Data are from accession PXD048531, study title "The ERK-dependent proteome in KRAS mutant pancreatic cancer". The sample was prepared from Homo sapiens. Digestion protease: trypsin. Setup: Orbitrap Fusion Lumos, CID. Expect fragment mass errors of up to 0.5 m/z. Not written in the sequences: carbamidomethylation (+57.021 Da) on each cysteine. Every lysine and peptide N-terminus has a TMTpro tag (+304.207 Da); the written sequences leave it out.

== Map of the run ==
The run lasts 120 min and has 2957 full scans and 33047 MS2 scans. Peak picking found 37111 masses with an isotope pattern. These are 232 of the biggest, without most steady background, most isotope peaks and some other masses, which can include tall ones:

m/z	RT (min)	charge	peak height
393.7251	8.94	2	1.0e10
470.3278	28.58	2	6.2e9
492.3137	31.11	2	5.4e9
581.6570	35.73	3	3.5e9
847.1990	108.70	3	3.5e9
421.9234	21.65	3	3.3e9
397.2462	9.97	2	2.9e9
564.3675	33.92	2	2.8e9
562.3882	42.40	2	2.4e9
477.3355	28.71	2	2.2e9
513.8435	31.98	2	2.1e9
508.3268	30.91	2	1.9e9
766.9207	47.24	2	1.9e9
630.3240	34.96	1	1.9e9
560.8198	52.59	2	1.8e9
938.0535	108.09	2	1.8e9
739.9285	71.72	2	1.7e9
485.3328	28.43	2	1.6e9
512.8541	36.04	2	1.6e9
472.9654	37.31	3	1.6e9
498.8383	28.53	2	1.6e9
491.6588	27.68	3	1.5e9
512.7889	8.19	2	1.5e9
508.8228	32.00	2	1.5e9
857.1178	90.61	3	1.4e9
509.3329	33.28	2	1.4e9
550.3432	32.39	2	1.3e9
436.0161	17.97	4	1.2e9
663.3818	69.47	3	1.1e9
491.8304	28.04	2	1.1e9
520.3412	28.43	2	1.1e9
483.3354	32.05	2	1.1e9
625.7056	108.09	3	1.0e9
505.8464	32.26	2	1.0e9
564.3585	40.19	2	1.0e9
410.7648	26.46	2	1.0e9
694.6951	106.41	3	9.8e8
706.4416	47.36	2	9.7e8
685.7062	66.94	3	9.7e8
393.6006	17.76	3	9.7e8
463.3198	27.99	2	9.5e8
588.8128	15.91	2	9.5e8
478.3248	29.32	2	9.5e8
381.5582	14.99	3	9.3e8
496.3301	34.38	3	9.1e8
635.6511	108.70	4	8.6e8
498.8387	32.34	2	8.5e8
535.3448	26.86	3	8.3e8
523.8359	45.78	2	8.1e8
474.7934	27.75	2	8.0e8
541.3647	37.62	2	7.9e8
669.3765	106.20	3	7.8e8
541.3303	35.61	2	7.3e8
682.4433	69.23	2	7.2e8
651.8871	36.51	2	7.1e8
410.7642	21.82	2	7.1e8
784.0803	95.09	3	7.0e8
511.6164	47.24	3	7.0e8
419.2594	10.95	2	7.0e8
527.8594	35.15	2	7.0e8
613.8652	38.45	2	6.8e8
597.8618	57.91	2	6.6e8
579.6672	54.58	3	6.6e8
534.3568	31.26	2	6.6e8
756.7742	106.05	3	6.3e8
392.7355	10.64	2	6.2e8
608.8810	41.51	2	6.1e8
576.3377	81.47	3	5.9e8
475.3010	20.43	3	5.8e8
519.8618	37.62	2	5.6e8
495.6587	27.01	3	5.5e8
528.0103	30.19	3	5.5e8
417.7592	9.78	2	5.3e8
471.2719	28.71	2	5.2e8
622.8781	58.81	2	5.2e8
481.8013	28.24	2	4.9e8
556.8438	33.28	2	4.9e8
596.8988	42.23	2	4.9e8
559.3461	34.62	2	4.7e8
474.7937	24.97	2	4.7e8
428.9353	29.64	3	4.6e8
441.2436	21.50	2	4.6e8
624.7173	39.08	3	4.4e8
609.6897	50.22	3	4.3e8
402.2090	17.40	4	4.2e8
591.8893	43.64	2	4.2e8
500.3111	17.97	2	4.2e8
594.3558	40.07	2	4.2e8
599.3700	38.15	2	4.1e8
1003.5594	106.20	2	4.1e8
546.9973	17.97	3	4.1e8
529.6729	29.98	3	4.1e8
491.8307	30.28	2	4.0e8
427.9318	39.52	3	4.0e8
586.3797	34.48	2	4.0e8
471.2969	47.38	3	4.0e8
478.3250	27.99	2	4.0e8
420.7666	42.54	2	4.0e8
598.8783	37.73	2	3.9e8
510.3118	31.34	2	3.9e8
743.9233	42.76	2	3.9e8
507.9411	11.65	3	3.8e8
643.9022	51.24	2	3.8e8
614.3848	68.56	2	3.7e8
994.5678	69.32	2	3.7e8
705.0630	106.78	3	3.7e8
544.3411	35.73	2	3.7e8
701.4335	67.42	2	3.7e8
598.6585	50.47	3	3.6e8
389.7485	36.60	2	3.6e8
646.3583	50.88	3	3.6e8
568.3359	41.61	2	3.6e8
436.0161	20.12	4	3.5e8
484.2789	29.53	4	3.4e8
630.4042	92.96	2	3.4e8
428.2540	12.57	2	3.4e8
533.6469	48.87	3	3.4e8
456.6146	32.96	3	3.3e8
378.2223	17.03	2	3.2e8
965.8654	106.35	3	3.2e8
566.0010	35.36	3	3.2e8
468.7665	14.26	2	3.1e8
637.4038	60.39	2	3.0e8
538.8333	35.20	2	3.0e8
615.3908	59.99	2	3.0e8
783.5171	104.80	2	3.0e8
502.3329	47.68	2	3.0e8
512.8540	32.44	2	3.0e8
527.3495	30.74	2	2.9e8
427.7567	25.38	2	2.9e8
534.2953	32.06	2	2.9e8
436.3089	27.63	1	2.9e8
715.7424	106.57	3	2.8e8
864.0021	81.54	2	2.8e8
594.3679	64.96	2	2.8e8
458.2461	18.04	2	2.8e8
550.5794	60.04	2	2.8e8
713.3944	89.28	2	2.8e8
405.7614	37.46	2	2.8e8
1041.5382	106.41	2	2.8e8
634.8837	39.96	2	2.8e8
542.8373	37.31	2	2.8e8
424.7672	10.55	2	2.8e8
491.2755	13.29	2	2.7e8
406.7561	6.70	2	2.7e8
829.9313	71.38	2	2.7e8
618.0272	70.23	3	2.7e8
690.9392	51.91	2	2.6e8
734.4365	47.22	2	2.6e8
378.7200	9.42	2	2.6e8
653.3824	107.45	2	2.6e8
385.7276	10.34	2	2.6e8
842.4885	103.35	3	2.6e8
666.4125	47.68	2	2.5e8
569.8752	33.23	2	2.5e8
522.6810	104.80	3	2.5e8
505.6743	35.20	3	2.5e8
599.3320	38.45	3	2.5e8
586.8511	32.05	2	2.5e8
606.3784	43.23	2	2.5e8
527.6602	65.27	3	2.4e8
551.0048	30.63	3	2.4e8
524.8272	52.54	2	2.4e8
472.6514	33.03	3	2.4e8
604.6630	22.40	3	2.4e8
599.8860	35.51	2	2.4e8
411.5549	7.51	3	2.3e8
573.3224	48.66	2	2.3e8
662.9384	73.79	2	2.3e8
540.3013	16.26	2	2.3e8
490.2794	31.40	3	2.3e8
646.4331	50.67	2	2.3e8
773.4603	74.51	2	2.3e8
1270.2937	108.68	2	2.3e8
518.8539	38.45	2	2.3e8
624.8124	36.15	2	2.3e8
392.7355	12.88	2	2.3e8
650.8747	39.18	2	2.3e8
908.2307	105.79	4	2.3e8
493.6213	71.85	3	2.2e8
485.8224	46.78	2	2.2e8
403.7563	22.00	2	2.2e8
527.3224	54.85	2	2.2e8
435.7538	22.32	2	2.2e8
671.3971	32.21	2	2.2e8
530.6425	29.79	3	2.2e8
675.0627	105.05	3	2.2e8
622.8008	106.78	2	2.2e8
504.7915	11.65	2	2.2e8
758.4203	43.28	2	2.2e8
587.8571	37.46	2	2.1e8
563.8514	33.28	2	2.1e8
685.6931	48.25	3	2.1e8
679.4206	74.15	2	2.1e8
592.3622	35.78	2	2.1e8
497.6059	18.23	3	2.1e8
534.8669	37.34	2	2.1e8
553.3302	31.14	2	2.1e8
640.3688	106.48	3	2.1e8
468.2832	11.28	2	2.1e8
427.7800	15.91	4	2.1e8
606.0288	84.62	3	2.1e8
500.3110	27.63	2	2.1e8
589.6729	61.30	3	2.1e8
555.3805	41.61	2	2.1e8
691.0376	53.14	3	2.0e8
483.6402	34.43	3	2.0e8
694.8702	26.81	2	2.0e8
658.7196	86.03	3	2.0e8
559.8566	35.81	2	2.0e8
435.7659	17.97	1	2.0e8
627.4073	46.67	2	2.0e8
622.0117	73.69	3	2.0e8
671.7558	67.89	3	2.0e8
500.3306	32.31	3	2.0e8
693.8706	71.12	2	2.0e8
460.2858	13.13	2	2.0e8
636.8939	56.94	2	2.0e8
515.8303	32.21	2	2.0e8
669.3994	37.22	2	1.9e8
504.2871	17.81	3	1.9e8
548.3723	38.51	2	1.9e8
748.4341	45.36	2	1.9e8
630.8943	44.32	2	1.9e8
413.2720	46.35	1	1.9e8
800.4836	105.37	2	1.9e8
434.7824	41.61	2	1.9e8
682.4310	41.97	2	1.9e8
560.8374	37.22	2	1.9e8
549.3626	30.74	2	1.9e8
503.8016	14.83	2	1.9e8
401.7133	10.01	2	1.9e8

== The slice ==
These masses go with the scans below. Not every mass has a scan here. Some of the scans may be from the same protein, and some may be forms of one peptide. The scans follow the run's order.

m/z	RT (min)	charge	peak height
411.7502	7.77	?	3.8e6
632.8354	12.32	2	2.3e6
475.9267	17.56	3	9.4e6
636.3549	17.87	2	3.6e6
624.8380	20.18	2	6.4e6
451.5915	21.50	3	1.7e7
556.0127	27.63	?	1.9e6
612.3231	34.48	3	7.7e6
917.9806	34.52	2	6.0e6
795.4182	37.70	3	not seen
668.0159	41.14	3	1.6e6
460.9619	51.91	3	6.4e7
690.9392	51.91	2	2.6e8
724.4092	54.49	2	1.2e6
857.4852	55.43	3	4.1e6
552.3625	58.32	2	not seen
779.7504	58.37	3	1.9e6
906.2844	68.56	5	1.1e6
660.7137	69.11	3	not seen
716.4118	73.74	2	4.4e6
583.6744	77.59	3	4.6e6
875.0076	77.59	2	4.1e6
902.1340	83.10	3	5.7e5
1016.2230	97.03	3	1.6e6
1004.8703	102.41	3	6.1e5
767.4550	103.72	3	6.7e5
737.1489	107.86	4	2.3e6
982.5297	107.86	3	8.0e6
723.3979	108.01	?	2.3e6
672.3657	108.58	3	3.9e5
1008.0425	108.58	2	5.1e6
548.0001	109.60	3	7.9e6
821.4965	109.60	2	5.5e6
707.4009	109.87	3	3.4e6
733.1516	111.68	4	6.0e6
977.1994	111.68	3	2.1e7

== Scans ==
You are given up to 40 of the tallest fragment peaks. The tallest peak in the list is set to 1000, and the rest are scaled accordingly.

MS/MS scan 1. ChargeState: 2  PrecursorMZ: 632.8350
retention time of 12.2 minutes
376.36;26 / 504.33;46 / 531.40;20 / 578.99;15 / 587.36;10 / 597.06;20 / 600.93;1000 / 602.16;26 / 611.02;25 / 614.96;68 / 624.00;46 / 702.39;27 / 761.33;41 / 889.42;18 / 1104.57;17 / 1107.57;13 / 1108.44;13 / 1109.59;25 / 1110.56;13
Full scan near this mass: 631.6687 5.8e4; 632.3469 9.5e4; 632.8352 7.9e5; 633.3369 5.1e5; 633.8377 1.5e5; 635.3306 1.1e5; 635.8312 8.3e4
Sequence: AQPTPGM[Oxidation]SR (probable, 95%)
Source protein: Protein AHNAK2 (AHNAK2, Q8IVF2)
Peak annotations:
  761.33 y7
  889.42 y8
  376.36 b1
  504.33 b2
  702.39 b4
  624.00 parent-H2O++

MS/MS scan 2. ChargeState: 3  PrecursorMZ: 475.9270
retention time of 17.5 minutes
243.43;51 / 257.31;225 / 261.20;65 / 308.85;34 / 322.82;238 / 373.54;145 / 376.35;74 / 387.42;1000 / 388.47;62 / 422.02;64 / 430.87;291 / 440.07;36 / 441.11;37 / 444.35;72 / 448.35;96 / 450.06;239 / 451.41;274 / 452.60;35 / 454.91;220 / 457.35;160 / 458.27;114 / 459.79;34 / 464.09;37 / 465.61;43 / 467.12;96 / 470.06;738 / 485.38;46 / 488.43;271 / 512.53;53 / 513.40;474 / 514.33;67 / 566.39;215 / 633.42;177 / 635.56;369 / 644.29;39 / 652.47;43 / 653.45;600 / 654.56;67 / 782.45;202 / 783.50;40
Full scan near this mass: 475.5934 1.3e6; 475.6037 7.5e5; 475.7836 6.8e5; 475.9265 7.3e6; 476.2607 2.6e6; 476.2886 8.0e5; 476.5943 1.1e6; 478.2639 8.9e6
Sequence: AHMESDK (confident, 99%)
Source protein: Nuclear pore complex protein Nup98-Nup96 (NUP98, P52948)
Peak annotations:
  451.41 y1
  566.39 y2
  653.45 y3
  782.45 y4
  457.35 y5++
  376.35 b1
  513.40 b2
  257.31 b2++
  644.29 b3
  322.82 b3++
  387.42 b4++
  430.87 b5++
  488.43 b6++
  448.35 y5-H2O++
  485.38 a2
  470.06 parent-H2O+++
  452.60 y1 iso1
  514.33 b2 iso1
  654.56 y3 iso1
  783.50 y4 iso1

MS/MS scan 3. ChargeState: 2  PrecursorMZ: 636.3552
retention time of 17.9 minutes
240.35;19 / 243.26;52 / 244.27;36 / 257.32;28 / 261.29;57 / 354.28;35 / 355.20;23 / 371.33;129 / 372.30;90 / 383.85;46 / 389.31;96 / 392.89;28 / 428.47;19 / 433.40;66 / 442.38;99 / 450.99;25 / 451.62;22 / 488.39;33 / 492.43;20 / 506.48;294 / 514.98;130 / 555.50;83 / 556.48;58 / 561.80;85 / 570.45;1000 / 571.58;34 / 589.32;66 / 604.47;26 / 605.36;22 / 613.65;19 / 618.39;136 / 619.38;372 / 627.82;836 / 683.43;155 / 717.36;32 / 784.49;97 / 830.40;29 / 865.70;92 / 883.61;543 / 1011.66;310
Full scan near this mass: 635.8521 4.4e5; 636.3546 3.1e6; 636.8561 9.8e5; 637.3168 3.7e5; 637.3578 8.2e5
Sequence: HLQTVQQN (confident, 99%)
Source protein: Kynurenine--oxoglutarate transaminase 3 (KYAT3, Q6YP21)
Peak annotations:
  261.29 y2
  389.31 y3
  488.39 y4
  589.32 y5
  717.36 y6
  830.40 y7
  442.38 b1
  555.50 b2
  683.43 b3
  784.49 b4
  392.89 b4++
  883.61 b5
  1011.66 b6
  506.48 b6++
  570.45 b7++
  243.26 y2-H2O
  371.33 y3-H2O
  865.70 b5-H2O
  627.82 parent-H2O++

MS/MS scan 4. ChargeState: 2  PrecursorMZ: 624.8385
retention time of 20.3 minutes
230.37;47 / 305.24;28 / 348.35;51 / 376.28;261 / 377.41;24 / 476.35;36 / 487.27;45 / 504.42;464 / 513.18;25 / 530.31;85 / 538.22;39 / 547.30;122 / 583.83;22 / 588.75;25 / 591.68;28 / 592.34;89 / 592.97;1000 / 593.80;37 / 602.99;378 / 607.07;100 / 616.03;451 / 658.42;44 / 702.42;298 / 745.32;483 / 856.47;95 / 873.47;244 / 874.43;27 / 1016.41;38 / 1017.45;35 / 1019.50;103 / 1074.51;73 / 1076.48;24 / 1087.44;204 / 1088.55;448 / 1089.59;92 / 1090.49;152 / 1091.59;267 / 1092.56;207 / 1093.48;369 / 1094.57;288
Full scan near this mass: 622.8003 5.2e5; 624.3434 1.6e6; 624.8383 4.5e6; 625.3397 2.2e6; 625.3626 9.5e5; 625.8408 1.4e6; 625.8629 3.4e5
Compared with scan 1, the neutral mass is about 15.99 Da lighter. Recurring here: that scan's b1, b2 and b4. Moved by the same mass: that scan's y7 to 745.32, y8 to 873.47.
Sequence: AQPTPGMSR (confident, 99%)
Source protein: Protein AHNAK2 (AHNAK2, Q8IVF2)
Peak annotations:
  547.30 y5
  745.32 y7
  873.47 y8
  376.28 b1
  504.42 b2
  702.42 b4
  856.47 b6
  1074.51 b8
  530.31 y5-NH3
  487.27 b2-NH3
  348.35 a1
  476.35 a2
  616.03 parent-H2O++
  377.41 b1 iso1
  874.43 y8 iso1

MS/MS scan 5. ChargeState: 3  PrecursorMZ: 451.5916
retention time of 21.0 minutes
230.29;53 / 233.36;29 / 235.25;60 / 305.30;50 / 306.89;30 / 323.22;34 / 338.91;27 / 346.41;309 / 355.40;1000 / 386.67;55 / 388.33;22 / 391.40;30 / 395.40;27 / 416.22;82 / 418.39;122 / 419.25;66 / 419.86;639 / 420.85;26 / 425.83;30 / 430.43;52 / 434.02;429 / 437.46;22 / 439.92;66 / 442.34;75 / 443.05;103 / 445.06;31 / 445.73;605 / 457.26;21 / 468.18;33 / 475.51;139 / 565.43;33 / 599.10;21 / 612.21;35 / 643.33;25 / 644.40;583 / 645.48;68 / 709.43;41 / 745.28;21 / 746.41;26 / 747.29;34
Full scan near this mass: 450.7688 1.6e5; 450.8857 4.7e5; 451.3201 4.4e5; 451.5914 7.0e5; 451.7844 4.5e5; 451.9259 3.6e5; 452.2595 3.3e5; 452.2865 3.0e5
Sequence: IPEPHTQAR (probable, 95%)
Source protein: Protein AHNAK2 (AHNAK2, Q8IVF2)
Peak annotations:
  709.43 y6
  355.40 y6++
  419.86 y7++
  418.39 b1
  644.40 b3
  439.92 b5++
  346.41 y6-H2O++
  445.73 parent-H2O+++
  645.48 b3 iso1

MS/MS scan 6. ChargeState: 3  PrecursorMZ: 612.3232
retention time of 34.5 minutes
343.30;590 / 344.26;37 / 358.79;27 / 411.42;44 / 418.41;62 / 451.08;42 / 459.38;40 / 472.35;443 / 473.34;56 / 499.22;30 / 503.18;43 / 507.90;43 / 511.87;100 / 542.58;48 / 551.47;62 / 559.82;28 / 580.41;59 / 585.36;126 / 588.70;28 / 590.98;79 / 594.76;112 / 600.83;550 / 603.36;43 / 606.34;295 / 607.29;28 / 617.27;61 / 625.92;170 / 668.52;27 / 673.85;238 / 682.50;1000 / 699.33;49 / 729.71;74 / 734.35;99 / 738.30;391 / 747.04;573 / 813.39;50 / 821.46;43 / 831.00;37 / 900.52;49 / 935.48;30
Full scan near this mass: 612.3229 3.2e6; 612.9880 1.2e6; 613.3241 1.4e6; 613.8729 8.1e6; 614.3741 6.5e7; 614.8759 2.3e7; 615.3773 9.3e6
Sequence: LSTQSNSNNIEPAR (confident, 99%)
Source protein: E3 ubiquitin-protein ligase TRIP12 (TRIP12, Q14669)
Peak annotations:
  343.30 y3
  472.35 y4
  585.36 y5
  699.33 y6
  813.39 y7
  900.52 y8
  507.90 y9++
  551.47 y10++
  418.41 b1
  734.35 b4
  821.46 b5
  935.48 b6
  511.87 b7++
  625.92 b9++
  682.50 b10++
  747.04 b11++
  831.00 b13++
  738.30 b11-H2O++
  673.85 b10-H2O++ or b10-NH3++
  473.34 y4 iso1

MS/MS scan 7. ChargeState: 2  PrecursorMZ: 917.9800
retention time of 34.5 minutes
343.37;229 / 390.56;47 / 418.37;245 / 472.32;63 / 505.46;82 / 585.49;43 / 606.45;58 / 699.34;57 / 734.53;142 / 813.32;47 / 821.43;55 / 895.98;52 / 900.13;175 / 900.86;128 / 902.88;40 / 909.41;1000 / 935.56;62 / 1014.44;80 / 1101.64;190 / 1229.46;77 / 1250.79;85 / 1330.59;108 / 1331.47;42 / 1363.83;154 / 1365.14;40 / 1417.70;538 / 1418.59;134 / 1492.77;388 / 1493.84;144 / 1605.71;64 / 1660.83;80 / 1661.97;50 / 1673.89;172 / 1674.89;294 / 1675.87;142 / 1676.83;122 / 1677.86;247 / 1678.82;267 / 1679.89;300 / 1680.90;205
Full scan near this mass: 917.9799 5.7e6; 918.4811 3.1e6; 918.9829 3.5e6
The same neutral mass as scan 6, in a different charge state and at about the same time. Recurring here: that scan's b4, b5, b6, y3, y4, y5, y6 and y7.
Sequence: LSTQSNSNNIEPAR (confident, 99%)
Source protein: E3 ubiquitin-protein ligase TRIP12 (TRIP12, Q14669)
Peak annotations:
  343.37 y3
  472.32 y4
  585.49 y5
  699.34 y6
  813.32 y7
  1014.44 y9
  1101.64 y10
  1229.46 y11
  1330.59 y12
  1417.70 y13
  418.37 b1
  505.46 b2
  606.45 b3
  734.53 b4
  821.43 b5
  935.56 b6
  1250.79 b9
  1363.83 b10
  1492.77 b11
  1660.83 b13
  390.56 a1
  909.41 parent-H2O++
  1331.47 y12 iso1
  1418.59 y13 iso1
  1493.84 b11 iso1
  1661.97 b13 iso1

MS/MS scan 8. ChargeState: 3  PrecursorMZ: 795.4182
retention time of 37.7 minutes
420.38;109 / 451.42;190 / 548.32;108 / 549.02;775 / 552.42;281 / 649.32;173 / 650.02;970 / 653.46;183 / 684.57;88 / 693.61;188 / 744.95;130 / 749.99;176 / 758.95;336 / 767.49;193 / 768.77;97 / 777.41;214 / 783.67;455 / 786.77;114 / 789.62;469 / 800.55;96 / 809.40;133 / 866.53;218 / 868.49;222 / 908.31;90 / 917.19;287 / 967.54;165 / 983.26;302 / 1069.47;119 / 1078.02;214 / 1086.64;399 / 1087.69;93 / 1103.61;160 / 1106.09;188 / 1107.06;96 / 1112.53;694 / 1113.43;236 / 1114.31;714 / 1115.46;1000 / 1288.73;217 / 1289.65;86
Sequence: DKEDSDSMTNTTK (confident, 99%)
Source protein: Protein AHNAK2 (AHNAK2, Q8IVF2)
Peak annotations:
  451.42 y1
  552.42 y2
  653.46 y3
  767.49 y4
  868.49 y5
  1086.64 y7
  1288.73 y9
  983.26 y12++
  420.38 b1
  549.02 b4++
  650.02 b6++
  758.95 b8++
  809.40 b9++
  866.53 b10++
  917.19 b11++
  967.54 b12++
  684.57 b7-H2O++
  749.99 b8-H2O++
  800.55 b9-H2O++
  693.61 b7++ or y10-H2O++
  789.62 parent-H2O+++
  1087.69 y7 iso1
  1289.65 y9 iso1

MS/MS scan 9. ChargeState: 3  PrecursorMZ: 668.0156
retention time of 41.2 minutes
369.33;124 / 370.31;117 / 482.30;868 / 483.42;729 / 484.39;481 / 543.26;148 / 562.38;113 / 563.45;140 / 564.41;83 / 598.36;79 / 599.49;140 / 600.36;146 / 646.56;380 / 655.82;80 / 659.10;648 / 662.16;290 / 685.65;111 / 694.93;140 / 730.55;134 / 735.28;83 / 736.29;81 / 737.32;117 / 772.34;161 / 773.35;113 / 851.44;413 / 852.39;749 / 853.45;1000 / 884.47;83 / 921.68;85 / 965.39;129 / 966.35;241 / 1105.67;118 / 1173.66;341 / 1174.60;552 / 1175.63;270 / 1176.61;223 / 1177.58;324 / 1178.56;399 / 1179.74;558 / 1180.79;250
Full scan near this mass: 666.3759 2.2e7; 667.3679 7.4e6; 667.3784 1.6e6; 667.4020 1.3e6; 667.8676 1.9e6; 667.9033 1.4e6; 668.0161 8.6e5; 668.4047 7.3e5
Sequence: AMIGHTDSAEAAPGTIR (possible, 60%); alternatively something unlisted (possible, 40%)
Source protein: Nucleoside diphosphate kinase, mitochondrial (NME4, O00746), if the peptide is right
Peak annotations:
  543.26 y5
  659.10 b10++
  694.93 b11++
  730.55 b12++
  685.65 y7 or b11-H2O++
  662.16 parent-H2O+++

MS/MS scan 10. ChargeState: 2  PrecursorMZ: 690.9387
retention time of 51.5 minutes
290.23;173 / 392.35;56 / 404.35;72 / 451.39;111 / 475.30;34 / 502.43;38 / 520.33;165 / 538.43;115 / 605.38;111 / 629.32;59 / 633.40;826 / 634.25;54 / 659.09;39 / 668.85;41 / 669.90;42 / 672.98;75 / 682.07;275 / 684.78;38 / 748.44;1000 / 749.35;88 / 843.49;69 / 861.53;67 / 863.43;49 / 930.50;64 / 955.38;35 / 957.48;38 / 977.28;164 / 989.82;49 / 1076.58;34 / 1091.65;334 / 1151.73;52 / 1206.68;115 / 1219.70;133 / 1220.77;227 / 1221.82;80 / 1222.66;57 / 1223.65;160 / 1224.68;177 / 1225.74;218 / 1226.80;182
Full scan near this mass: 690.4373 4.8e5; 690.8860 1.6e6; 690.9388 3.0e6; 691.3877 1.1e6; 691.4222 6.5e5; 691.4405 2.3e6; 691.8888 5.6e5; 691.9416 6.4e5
Sequence: SQIPLSK (probable, 95%)
Source protein: X-ray repair cross-complementing protein 5 (XRCC5, P13010)
Peak annotations:
  451.39 y1
  538.43 y2
  748.44 y4
  861.53 y5
  392.35 b1
  520.33 b2
  633.40 b3
  843.49 b5
  930.50 b6
  502.43 b2-H2O
  605.38 a3
  682.07 parent-H2O++
  634.25 b3 iso1
  749.35 y4 iso1

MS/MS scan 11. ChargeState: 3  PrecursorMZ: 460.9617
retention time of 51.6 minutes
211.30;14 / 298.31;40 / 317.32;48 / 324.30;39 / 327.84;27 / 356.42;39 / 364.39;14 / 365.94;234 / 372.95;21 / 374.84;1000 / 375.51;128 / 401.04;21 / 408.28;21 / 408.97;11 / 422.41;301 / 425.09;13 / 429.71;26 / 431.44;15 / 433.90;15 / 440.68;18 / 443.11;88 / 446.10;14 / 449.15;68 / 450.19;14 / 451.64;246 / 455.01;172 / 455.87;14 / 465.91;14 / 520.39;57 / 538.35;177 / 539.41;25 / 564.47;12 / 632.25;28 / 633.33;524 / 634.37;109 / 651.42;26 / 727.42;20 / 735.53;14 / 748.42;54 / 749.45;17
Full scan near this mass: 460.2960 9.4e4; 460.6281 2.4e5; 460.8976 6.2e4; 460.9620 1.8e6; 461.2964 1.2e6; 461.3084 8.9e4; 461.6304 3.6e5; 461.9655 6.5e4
Same neutral mass as scan 10, at another charge and at about the same time. Recurring here: that scan's b3, y2 and y4.
Sequence: SQIPLSK (probable, 90%); alternatively QSLPSLK (unlikely, 5%)
The evidence is split between these peptides.
Source protein: X-ray repair cross-complementing protein 5 (XRCC5, P13010)
Peak annotations for the first candidate:
  538.35 y2
  651.42 y3
  748.42 y4
  374.84 y4++
  633.33 b3
  422.41 b5++
  365.94 b4++ or y4-H2O++
  455.01 parent-H2O+++
  539.41 y2 iso1
  634.37 b3 iso1
  749.45 y4 iso1

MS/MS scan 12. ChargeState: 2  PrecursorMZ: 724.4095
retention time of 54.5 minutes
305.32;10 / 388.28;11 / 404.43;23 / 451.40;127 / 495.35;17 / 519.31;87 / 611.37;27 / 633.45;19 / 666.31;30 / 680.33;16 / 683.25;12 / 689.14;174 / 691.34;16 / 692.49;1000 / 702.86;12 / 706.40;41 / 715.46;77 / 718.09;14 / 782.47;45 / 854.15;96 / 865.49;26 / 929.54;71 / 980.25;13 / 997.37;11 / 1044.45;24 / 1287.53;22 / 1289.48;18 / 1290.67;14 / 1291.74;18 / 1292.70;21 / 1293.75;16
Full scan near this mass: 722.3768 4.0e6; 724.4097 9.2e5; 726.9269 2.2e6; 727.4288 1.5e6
Sequence: VDM[Oxidation]PSFK (confident, 98%)
Source protein: Protein AHNAK2 (AHNAK2, Q8IVF2)
Peak annotations:
  451.40 y1
  782.47 y4
  929.54 y5
  1044.45 y6
  404.43 b1
  519.31 b2
  666.31 b3
  715.46 parent-H2O++

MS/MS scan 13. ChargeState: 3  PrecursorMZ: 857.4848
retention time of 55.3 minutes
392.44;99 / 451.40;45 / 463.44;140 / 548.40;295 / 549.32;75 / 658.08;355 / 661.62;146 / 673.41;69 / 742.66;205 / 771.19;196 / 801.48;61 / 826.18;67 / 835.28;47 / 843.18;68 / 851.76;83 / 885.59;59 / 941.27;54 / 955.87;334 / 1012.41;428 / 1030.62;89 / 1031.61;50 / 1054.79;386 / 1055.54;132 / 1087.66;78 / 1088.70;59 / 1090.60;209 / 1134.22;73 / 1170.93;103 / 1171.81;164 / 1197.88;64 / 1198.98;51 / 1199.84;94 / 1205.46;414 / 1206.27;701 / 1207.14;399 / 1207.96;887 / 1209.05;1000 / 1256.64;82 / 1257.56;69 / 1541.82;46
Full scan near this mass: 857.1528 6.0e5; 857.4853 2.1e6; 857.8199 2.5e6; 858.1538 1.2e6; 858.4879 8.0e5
Sequence: SAPIQTQPEARPEAELPK (confident, 99%)
Source protein: Protein AHNAK2 (AHNAK2, Q8IVF2)
Peak annotations:
  451.40 y1
  548.40 y2
  661.62 y3
  1087.66 y7
  658.08 y9++
  771.19 y11++
  835.28 y12++
  1054.79 y16++
  1090.60 y17++
  392.44 b1
  463.44 b2
  673.41 b4
  801.48 b5
  1030.62 b7
  1256.64 b9
  742.66 b11++
  955.87 b15++
  1012.41 b16++
  826.18 y12-H2O++
  851.76 parent-H2O+++
  549.32 y2 iso1
  1031.61 b7 iso1
  1088.70 y7 iso1
  1257.56 b9 iso1

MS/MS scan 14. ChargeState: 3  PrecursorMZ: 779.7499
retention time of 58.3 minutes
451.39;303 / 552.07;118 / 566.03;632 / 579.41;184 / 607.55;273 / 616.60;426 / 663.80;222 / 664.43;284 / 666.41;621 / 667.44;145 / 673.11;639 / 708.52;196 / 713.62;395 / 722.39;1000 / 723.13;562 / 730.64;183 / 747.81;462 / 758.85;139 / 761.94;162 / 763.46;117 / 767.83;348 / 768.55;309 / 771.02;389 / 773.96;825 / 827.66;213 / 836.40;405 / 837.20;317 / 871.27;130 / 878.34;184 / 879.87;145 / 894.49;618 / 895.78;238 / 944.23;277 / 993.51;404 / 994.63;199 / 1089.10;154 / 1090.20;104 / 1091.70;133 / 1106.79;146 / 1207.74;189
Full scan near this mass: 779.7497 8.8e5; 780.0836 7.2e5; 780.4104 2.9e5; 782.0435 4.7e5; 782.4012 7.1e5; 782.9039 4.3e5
Sequence: DVACGAN[Deamidated]HTLVLDSQK (probable, 95%)
Source protein: Protein RCC2 (RCC2, Q9P258)
Peak annotations:
  451.39 y1
  579.41 y2
  666.41 y3
  894.49 y5
  1106.79 y7
  1207.74 y8
  730.64 y10++
  878.34 b6
  566.03 b8++
  616.60 b9++
  722.39 b11++
  836.40 b13++
  879.87 b14++
  944.23 b15++
  763.46 y4-H2O
  827.66 b13-H2O++
  663.80 b10-H2O++ or y9-H2O++
  673.11 y9++ or b10++
  993.51 b7 or y6
  773.96 parent-H2O+++
  667.44 y3 iso1

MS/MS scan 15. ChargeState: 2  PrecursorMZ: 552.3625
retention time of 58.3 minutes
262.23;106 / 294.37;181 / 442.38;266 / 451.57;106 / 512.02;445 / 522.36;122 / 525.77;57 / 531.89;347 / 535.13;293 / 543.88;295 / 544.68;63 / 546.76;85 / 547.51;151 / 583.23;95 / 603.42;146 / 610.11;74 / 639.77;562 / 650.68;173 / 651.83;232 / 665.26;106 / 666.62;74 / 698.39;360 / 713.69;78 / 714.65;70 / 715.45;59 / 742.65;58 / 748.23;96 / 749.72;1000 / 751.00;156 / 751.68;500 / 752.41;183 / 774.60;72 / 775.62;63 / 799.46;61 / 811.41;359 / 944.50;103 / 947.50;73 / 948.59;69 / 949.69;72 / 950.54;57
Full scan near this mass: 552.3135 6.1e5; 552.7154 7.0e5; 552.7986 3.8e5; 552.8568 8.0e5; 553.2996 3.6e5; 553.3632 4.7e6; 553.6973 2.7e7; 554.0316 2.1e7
Sequence: none found

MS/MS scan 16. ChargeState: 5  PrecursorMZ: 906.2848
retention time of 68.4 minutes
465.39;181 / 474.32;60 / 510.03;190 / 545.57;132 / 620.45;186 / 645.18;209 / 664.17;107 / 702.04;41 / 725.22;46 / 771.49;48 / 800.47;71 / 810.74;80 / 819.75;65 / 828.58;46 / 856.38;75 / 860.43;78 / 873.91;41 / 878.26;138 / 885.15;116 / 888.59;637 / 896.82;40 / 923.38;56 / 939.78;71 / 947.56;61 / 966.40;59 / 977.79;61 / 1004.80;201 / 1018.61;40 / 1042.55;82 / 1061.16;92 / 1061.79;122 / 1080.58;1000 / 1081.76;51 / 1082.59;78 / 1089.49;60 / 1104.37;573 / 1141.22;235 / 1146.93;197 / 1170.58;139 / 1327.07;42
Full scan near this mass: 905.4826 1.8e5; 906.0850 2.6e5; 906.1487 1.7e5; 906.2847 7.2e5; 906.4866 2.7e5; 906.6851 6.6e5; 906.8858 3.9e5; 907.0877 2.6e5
Sequence: TVDPTEAAQAGGLDEDGKGPEQNPAEHKPSVIVTR isolated at M+1 (probable, 90%)
Source protein: Mitotic deacetylase-associated SANT domain protein (MIDEAS, Q6PJG2)
Peak annotations:
  771.49 y7
  819.75 y12++
  1327.07 y19++
  885.15 y19+++
  923.38 y20+++
  1004.80 y22+++
  1042.55 y23+++
  1080.58 y25+++
  1104.37 y26+++
  1146.93 y27+++
  1170.58 y28+++
  620.45 b3
  947.56 b6
  1018.61 b7
  510.03 b7++
  1089.49 b8
  545.57 b8++
  645.18 b10++
  800.47 b5-H2O

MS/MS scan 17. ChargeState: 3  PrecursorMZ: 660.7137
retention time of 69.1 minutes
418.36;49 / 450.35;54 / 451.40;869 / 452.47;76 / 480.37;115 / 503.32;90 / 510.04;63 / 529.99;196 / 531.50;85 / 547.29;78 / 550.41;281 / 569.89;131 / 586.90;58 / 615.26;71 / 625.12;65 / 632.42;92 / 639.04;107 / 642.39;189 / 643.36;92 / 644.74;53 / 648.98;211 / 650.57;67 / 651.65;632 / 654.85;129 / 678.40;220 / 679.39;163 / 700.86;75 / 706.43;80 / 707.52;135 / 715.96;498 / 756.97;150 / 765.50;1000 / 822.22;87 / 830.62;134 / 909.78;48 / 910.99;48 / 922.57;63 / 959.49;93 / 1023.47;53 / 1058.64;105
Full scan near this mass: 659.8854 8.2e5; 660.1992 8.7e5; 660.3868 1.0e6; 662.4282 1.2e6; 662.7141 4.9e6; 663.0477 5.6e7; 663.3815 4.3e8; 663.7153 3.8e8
Sequence: NANLIEVNEEVK (confident, 99%)
Source protein: Vacuolar fusion protein CCZ1 homolog (CCZ1, P86791)
Peak annotations:
  451.40 y1
  550.41 y2
  922.57 y5
  632.42 y8++
  830.62 b5
  959.49 b6
  480.37 b6++
  1058.64 b7
  529.99 b7++
  586.90 b8++
  651.65 b9++
  715.96 b10++
  765.50 b11++
  642.39 b9-H2O++
  654.85 parent-H2O+++
  452.47 y1 iso1

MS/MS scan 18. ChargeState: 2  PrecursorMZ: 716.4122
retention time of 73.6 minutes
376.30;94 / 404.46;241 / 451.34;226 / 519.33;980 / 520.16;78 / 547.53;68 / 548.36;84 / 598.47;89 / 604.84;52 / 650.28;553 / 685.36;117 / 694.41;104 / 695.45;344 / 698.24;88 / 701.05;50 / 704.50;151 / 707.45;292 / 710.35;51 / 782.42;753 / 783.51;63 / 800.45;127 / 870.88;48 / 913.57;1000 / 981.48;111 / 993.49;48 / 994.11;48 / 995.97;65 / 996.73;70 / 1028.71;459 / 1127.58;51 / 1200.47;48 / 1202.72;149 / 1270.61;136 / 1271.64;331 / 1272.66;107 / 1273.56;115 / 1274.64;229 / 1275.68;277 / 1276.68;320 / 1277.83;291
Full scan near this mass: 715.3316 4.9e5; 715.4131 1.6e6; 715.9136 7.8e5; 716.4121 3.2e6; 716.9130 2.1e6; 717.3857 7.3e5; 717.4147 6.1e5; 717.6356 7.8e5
Compared with scan 12, this peptide measures about 15.99 Da lighter. Recurring here: scan 12's b1, b2, y1 and y4. Moved by the same mass: scan 12's b3 to 650.28, y5 to 913.57, y6 to 1028.71.
Sequence: VDMPSFK (confident, 99%)
Source protein: Protein AHNAK2 (AHNAK2, Q8IVF2)
Peak annotations:
  451.34 y1
  598.47 y2
  685.36 y3
  782.42 y4
  913.57 y5
  1028.71 y6
  404.46 b1
  519.33 b2
  650.28 b3
  981.48 b6
  376.30 a1
  707.45 parent-H2O++
  520.16 b2 iso1
  783.51 y4 iso1

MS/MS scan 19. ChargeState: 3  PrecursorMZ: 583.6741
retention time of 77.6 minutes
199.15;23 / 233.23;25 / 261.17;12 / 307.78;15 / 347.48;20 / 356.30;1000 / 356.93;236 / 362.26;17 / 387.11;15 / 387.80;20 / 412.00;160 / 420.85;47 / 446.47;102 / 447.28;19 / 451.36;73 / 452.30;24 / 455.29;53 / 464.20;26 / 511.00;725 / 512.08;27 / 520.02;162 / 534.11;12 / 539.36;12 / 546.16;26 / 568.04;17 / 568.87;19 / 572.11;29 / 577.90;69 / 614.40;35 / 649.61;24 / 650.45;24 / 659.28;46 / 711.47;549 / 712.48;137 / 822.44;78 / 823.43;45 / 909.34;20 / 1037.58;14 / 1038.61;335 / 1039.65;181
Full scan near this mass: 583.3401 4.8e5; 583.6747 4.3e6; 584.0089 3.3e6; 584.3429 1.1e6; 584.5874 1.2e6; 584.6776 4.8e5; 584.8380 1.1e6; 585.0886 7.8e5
Sequence: ILQYSEPYK (confident, 99%)
Source protein: Protein AHNAK2 (AHNAK2, Q8IVF2)
Peak annotations:
  451.36 y1
  614.40 y2
  711.47 y3
  356.30 y3++
  420.85 y4++
  464.20 y5++
  822.44 b4
  1038.61 b6
  520.02 b6++
  446.47 b5-H2O++
  511.00 b6-H2O++
  412.00 b4++ or y4-H2O++
  577.90 parent-H2O+++
  452.30 y1 iso1
  712.48 y3 iso1
  1039.65 b6 iso1

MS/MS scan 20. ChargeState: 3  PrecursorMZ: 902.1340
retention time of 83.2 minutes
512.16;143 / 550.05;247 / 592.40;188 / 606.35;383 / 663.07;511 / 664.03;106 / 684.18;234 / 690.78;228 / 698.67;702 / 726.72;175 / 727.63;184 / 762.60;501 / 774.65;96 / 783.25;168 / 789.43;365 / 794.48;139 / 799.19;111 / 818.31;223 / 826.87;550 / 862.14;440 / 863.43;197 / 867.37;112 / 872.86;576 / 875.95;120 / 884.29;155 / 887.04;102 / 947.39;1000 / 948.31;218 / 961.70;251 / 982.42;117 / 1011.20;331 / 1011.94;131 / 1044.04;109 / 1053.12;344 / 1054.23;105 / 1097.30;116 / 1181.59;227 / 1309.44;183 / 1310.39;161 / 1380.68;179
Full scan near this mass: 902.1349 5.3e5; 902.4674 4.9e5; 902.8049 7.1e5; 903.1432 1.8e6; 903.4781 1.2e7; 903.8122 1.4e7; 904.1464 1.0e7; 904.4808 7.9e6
Sequence: ELLEDHGLLAGAQAAQVGDSYSR (confident, 99%)
Source protein: Probable ATP-dependent RNA helicase DHX34 (DHX34, Q14147)
Peak annotations:
  512.16 y4
  684.18 y6
  783.25 y7
  982.42 y9
  1053.12 y10
  1181.59 y11
  1309.44 y13
  1380.68 y14
  690.78 y14++
  789.43 b4
  550.05 b7++
  606.35 b8++
  663.07 b9++
  698.67 b10++
  726.72 b11++
  762.60 b12++
  826.87 b13++
  862.14 b14++
  961.70 b16++
  1011.20 b17++
  1097.30 b19++
  1054.23 y10 iso1
  1310.39 y13 iso1

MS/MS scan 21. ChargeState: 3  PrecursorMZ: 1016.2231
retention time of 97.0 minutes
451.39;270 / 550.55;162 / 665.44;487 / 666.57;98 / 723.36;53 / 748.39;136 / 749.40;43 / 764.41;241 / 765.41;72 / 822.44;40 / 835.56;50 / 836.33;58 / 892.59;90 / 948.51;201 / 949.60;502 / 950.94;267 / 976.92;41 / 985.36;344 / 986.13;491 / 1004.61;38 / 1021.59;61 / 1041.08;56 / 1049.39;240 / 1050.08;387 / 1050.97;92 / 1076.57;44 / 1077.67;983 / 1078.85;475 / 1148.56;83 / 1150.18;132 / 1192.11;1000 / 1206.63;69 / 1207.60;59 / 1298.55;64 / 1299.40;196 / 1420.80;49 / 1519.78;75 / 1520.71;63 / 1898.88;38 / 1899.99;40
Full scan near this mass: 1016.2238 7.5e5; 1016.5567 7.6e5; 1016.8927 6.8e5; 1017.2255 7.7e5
Sequence: NTDISIEPPSAQLEVQAGQVDVK (confident, 99%)
Source protein: Protein AHNAK2 (AHNAK2, Q8IVF2)
Peak annotations:
  451.39 y1
  550.55 y2
  665.44 y3
  764.41 y4
  892.59 y5
  949.60 y6
  1148.56 y8
  985.36 y16++
  1150.18 y19++
  1206.63 y20++
  748.39 b4
  835.56 b5
  948.51 b6
  1077.67 b7
  1898.88 b15
  1049.39 b17++
  1192.11 b20++
  666.57 y3 iso1
  749.40 b4 iso1
  765.41 y4 iso1
  1078.85 b7 iso1
  1899.99 b15 iso1

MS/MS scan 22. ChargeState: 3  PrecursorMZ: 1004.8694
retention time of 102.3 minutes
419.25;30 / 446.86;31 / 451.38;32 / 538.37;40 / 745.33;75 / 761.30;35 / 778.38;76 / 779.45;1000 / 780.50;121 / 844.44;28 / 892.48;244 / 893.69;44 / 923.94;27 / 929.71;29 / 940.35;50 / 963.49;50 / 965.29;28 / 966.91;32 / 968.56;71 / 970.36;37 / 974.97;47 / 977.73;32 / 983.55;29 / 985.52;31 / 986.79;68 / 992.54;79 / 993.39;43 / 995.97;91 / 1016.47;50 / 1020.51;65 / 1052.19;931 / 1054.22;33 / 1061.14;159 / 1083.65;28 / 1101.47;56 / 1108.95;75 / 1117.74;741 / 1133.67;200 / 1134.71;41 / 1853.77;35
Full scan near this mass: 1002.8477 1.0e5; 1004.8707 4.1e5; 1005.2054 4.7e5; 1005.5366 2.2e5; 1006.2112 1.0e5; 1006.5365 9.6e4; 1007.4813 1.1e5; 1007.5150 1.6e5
Sequence: NPTQFQLPNELTCTTALPGSSK (probable, 90%)
Source protein: PHD finger protein 12 (PHF12, Q96QT6)
Peak annotations:
  451.38 y1
  538.37 y2
  779.45 y5
  963.49 y7
  940.35 y15++
  419.25 b1
  745.33 b4
  1020.51 b6
  1133.67 b7
  844.44 b12++
  974.97 b14++
  1117.74 b17++
  1016.47 b15-H2O++
  992.54 a6
  892.48 y6 or b5
  1052.19 b16-H2O++ or y17-H2O++
  1061.14 b16++ or y17++
  780.50 y5 iso1

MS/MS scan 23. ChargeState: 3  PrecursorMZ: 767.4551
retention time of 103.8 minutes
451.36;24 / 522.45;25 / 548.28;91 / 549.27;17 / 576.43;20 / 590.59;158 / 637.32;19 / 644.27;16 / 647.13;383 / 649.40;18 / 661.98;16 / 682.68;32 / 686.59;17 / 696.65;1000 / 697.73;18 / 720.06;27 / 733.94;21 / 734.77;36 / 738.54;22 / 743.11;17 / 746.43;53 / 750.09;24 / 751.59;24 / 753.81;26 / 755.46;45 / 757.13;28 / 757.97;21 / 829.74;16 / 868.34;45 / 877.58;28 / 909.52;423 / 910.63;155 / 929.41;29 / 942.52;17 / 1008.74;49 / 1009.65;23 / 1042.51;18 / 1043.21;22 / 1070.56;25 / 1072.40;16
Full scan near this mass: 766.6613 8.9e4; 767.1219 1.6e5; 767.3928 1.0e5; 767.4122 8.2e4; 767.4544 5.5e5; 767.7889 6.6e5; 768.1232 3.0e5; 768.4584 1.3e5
Sequence: DLGPLEIHLVPYTPK (confident, 99%)
Source protein: FYVE, RhoGEF and PH domain-containing protein 6 (FGD6, Q6ZV73)
Peak annotations:
  451.36 y1
  548.28 y2
  909.52 y5
  1008.74 y6
  929.41 b6
  590.59 b8++
  647.13 b9++
  696.65 b10++
  549.27 y2 iso1
  910.63 y5 iso1
  1009.65 y6 iso1

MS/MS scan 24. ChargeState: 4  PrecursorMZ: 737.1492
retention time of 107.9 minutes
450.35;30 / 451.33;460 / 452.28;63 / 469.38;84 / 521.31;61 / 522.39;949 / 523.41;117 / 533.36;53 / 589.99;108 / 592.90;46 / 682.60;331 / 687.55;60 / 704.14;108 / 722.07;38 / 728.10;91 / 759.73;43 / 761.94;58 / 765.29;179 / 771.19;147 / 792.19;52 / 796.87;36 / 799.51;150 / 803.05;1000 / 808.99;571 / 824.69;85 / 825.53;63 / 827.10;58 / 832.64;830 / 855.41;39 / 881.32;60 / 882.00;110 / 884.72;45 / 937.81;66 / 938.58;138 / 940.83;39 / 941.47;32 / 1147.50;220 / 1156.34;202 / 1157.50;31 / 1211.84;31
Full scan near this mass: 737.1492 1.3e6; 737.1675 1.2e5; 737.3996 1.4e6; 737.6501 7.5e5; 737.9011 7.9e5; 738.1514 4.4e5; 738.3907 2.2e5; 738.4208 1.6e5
Sequence: YAPTEAQLNAVDALIDSM[Oxidation]SLAK (probable, 90%)
Source protein: X-ray repair cross-complementing protein 5 (XRCC5, P13010)
Peak annotations:
  451.33 y1
  522.39 y2
  592.90 y8++
  792.19 y12++
  884.72 y14++
  469.38 b6++
  589.99 b8++
  682.60 b10++
  1156.34 b19++
  521.31 b2-H2O
  452.28 y1 iso1
  523.41 y2 iso1

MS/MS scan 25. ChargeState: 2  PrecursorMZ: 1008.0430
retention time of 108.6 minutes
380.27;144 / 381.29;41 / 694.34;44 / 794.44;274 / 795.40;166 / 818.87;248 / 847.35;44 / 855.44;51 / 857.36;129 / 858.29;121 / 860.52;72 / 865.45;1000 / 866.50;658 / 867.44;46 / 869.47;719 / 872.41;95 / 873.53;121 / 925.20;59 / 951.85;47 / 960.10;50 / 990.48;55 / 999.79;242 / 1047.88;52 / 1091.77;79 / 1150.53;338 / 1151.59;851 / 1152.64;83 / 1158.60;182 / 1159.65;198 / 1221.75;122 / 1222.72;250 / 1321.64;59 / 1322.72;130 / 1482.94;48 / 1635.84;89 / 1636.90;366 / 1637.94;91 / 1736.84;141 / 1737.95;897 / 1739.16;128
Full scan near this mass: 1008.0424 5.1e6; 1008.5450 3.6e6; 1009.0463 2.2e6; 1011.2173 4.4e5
Sequence: AGTFIAPPVYSNITPY (probable, 90%)
Source protein: Mitotic deacetylase-associated SANT domain protein (MIDEAS, Q6PJG2)
Peak annotations:
  380.27 y3
  694.34 y6
  857.36 y7
  1150.53 y10
  1221.75 y11
  794.44 b5
  865.45 b6
  1158.60 b9
  1321.64 b10
  1635.84 b13
  1736.84 b14
  847.35 b6-H2O
  381.29 y3 iso1
  795.40 b5 iso1
  866.50 b6 iso1

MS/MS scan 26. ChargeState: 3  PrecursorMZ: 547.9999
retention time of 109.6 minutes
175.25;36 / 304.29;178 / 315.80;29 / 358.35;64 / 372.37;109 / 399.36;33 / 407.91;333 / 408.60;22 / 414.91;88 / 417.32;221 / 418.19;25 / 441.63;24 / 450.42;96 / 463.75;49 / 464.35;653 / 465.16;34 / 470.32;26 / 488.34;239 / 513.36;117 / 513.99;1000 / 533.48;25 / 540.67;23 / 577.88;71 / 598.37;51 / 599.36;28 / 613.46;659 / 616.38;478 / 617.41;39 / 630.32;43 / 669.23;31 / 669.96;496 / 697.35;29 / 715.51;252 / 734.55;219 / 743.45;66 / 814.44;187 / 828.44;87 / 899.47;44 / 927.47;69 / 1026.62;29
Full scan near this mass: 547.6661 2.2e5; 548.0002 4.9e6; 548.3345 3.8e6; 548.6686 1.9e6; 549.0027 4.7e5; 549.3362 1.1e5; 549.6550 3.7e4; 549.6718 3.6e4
Sequence: IDPLALVQAIER (confident, 99%)
Source protein: E3 ubiquitin-protein ligase TRIP12 (TRIP12, Q14669)
Peak annotations:
  175.25 y1
  304.29 y2
  417.32 y3
  488.34 y4
  616.38 y5
  715.51 y6
  358.35 y6++
  828.44 y7
  414.91 y7++
  899.47 y8
  450.42 y8++
  533.48 b2
  630.32 b3
  743.45 b4
  372.37 b4++
  814.44 b5
  407.91 b5++
  927.47 b6
  464.35 b6++
  1026.62 b7
  513.99 b7++
  577.88 b8++
  669.96 b10++
  734.55 b11++
  399.36 y3-H2O
  470.32 y4-H2O
  598.37 y5-H2O
  697.35 y6-H2O
  617.41 y5 iso1

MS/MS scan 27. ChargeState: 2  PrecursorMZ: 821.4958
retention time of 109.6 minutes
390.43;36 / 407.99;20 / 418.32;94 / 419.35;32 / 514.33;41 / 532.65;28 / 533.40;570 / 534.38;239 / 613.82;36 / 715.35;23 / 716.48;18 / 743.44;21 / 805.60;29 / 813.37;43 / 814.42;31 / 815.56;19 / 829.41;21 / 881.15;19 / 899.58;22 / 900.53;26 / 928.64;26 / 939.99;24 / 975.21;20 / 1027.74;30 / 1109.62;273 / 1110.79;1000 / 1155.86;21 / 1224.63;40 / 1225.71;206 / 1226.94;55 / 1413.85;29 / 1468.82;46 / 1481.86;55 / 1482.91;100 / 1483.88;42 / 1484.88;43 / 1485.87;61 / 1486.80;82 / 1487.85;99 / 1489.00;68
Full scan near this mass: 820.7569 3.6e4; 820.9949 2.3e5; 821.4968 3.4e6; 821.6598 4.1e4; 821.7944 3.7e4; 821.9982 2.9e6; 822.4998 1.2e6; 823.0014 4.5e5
The same neutral mass as scan 26, in a different charge state and at about the same time. Shared peaks include that scan's b2, b4 and b5.
Sequence: IDPLALVQAIER (confident, 99%)
Source protein: E3 ubiquitin-protein ligase TRIP12 (TRIP12, Q14669)
Peak annotations:
  1109.62 y10
  1224.63 y11
  418.32 b1
  533.40 b2
  743.44 b4
  814.42 b5
  1225.71 b9
  419.35 b1 iso1
  534.38 b2 iso1
  815.56 b5 iso1

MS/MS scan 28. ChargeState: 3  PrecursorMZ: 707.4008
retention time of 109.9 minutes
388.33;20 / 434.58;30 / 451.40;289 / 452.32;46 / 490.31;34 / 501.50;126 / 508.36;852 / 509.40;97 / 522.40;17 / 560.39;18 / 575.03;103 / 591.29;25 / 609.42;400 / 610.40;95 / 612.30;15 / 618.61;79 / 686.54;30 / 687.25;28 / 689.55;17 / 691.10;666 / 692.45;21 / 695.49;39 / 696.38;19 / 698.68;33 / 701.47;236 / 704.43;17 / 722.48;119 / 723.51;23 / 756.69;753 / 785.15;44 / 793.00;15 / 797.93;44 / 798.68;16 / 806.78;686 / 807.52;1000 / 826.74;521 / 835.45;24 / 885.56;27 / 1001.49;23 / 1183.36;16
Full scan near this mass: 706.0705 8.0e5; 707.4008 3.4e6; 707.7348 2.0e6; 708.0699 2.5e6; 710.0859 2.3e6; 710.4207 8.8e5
Sequence: NSPVEAVFSYLTGK (confident, 99%)
Source protein: Nuclear pore complex protein Nup98-Nup96 (NUP98, P52948)
Peak annotations:
  451.40 y1
  508.36 y2
  609.42 y3
  722.48 y4
  885.56 y5
  1001.49 b7
  501.50 b7++
  575.03 b8++
  618.61 b9++
  756.69 b11++
  806.78 b12++
  835.45 b13++
  490.31 y2-H2O
  691.10 b10-H2O++
  797.93 b12-H2O++
  826.74 b13-H2O++
  452.32 y1 iso1
  509.40 y2 iso1
  610.40 y3 iso1
  723.51 y4 iso1

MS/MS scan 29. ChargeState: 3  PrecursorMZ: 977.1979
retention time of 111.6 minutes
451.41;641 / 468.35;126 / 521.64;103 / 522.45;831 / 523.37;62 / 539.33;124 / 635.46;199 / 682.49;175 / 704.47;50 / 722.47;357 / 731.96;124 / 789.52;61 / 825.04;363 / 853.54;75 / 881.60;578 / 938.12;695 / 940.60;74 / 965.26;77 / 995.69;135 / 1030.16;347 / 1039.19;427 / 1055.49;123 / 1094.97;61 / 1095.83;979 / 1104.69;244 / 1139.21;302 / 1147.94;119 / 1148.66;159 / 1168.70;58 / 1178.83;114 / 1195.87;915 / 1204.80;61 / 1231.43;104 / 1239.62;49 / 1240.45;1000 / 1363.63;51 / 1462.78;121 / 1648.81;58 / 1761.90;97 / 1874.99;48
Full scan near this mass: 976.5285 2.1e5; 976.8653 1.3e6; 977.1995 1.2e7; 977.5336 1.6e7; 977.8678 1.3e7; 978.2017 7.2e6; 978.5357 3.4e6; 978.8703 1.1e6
Against scan 24, this peptide measures about 16.00 Da lighter. Recurring here: scan 24's b10++, y1 and y2.
Sequence: YAPTEAQLNAVDALIDSMSLAK (confident, 99%)
Source protein: X-ray repair cross-complementing protein 5 (XRCC5, P13010)
Peak annotations:
  451.41 y1
  522.45 y2
  635.46 y3
  722.47 y4
  853.54 y5
  940.60 y6
  1055.49 y7
  1168.70 y8
  468.35 b1
  539.33 b2
  1178.83 b8
  1363.63 b10
  682.49 b10++
  1462.78 b11
  731.96 b11++
  789.52 b12++
  1648.81 b13
  825.04 b13++
  1761.90 b14
  881.60 b14++
  1874.99 b15
  938.12 b15++
  995.69 b16++
  1039.19 b17++
  1104.69 b18++
  1204.80 b20++
  1240.45 b21++
  704.47 y4-H2O
  1030.16 b17-H2O++
  1095.83 b18-H2O++
  1139.21 b19-H2O++
  1147.94 y19++ or b19++
  1195.87 b20-H2O++ or y20++
  1231.43 b21-H2O++ or y21++
  523.37 y2 iso1

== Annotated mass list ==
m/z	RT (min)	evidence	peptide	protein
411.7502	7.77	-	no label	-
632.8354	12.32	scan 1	AQPTPGM[Oxidation]SR	AHNAK2
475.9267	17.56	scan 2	AHMESDK	NUP98
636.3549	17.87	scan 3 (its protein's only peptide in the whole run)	HLQTVQQN	KYAT3 (rests on one peptide)
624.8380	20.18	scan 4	AQPTPGMSR	AHNAK2
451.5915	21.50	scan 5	IPEPHTQAR	AHNAK2
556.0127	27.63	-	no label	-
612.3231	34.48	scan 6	LSTQSNSNNIEPAR	TRIP12
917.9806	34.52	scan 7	LSTQSNSNNIEPAR	TRIP12
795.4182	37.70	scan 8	DKEDSDSMTNTTK	AHNAK2
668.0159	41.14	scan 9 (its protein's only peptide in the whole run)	AMIGHTDSAEAAPGTIR (uncertain)	NME4, if the peptide is right (rests on one peptide)
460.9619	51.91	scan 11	SQIPLSK	XRCC5
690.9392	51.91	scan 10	SQIPLSK	XRCC5
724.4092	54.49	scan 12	VDM[Oxidation]PSFK	AHNAK2
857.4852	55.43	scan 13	SAPIQTQPEARPEAELPK	AHNAK2
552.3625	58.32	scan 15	no label	-
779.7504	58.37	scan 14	DVACGAN[Deamidated]HTLVLDSQK	RCC2
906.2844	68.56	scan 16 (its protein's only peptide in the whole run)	TVDPTEAAQAGGLDEDGKGPEQNPAEHKPSVIVTR isolated at M+1	MIDEAS (rests on one peptide)
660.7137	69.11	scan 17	NANLIEVNEEVK	CCZ1
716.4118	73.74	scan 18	VDMPSFK	AHNAK2
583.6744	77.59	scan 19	ILQYSEPYK	AHNAK2
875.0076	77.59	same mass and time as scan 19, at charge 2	ILQYSEPYK	AHNAK2
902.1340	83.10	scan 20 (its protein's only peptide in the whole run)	ELLEDHGLLAGAQAAQVGDSYSR	DHX34 (rests on one peptide)
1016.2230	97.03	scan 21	NTDISIEPPSAQLEVQAGQVDVK	AHNAK2
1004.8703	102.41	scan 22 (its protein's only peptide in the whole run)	NPTQFQLPNELTCTTALPGSSK	PHF12 (rests on one peptide)
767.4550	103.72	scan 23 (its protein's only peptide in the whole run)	DLGPLEIHLVPYTPK	FGD6 (rests on one peptide)
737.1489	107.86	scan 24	YAPTEAQLNAVDALIDSM[Oxidation]SLAK	XRCC5
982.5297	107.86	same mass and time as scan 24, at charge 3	YAPTEAQLNAVDALIDSM[Oxidation]SLAK	XRCC5
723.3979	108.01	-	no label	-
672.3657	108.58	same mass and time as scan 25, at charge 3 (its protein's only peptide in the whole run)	AGTFIAPPVYSNITPY	MIDEAS (rests on one peptide)
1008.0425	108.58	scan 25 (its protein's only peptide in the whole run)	AGTFIAPPVYSNITPY	MIDEAS (rests on one peptide)
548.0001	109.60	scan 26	IDPLALVQAIER	TRIP12
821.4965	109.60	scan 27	IDPLALVQAIER	TRIP12
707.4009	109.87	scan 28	NSPVEAVFSYLTGK	NUP98
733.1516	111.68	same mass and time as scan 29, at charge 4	YAPTEAQLNAVDALIDSMSLAK	XRCC5
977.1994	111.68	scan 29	YAPTEAQLNAVDALIDSMSLAK	XRCC5

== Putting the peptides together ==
- Scans 1, 4, 5, 8, 12, 13, 18, 19 and 21: 7 peptides of Protein AHNAK2 (AHNAK2, Q8IVF2). These scans cover residues 177-185, 440-448, 635-647, 1909-1915, 3188-3210, 5525-5533 and 5672-5689 of its 5795 residues.
- Scans 2 and 28: 2 peptides of Nuclear pore complex protein Nup98-Nup96 (NUP98, P52948). These scans cover residues 1328-1341 and 1624-1630 of its 1817 residues.
- Scans 6, 7, 26 and 27: 2 peptides of E3 ubiquitin-protein ligase TRIP12 (TRIP12, Q14669). These scans cover residues 1053-1066 and 1289-1300 of its 1992 residues.
- Scans 10, 11, 24 and 29: 2 peptides of X-ray repair cross-complementing protein 5 (XRCC5, P13010). These scans cover residues 444-465 and 526-532 of its 732 residues.
- Scans 16 and 25: 2 peptides of Mitotic deacetylase-associated SANT domain protein (MIDEAS, Q6PJG2). These scans cover residues 535-569 and 615-630 of its 1045 residues.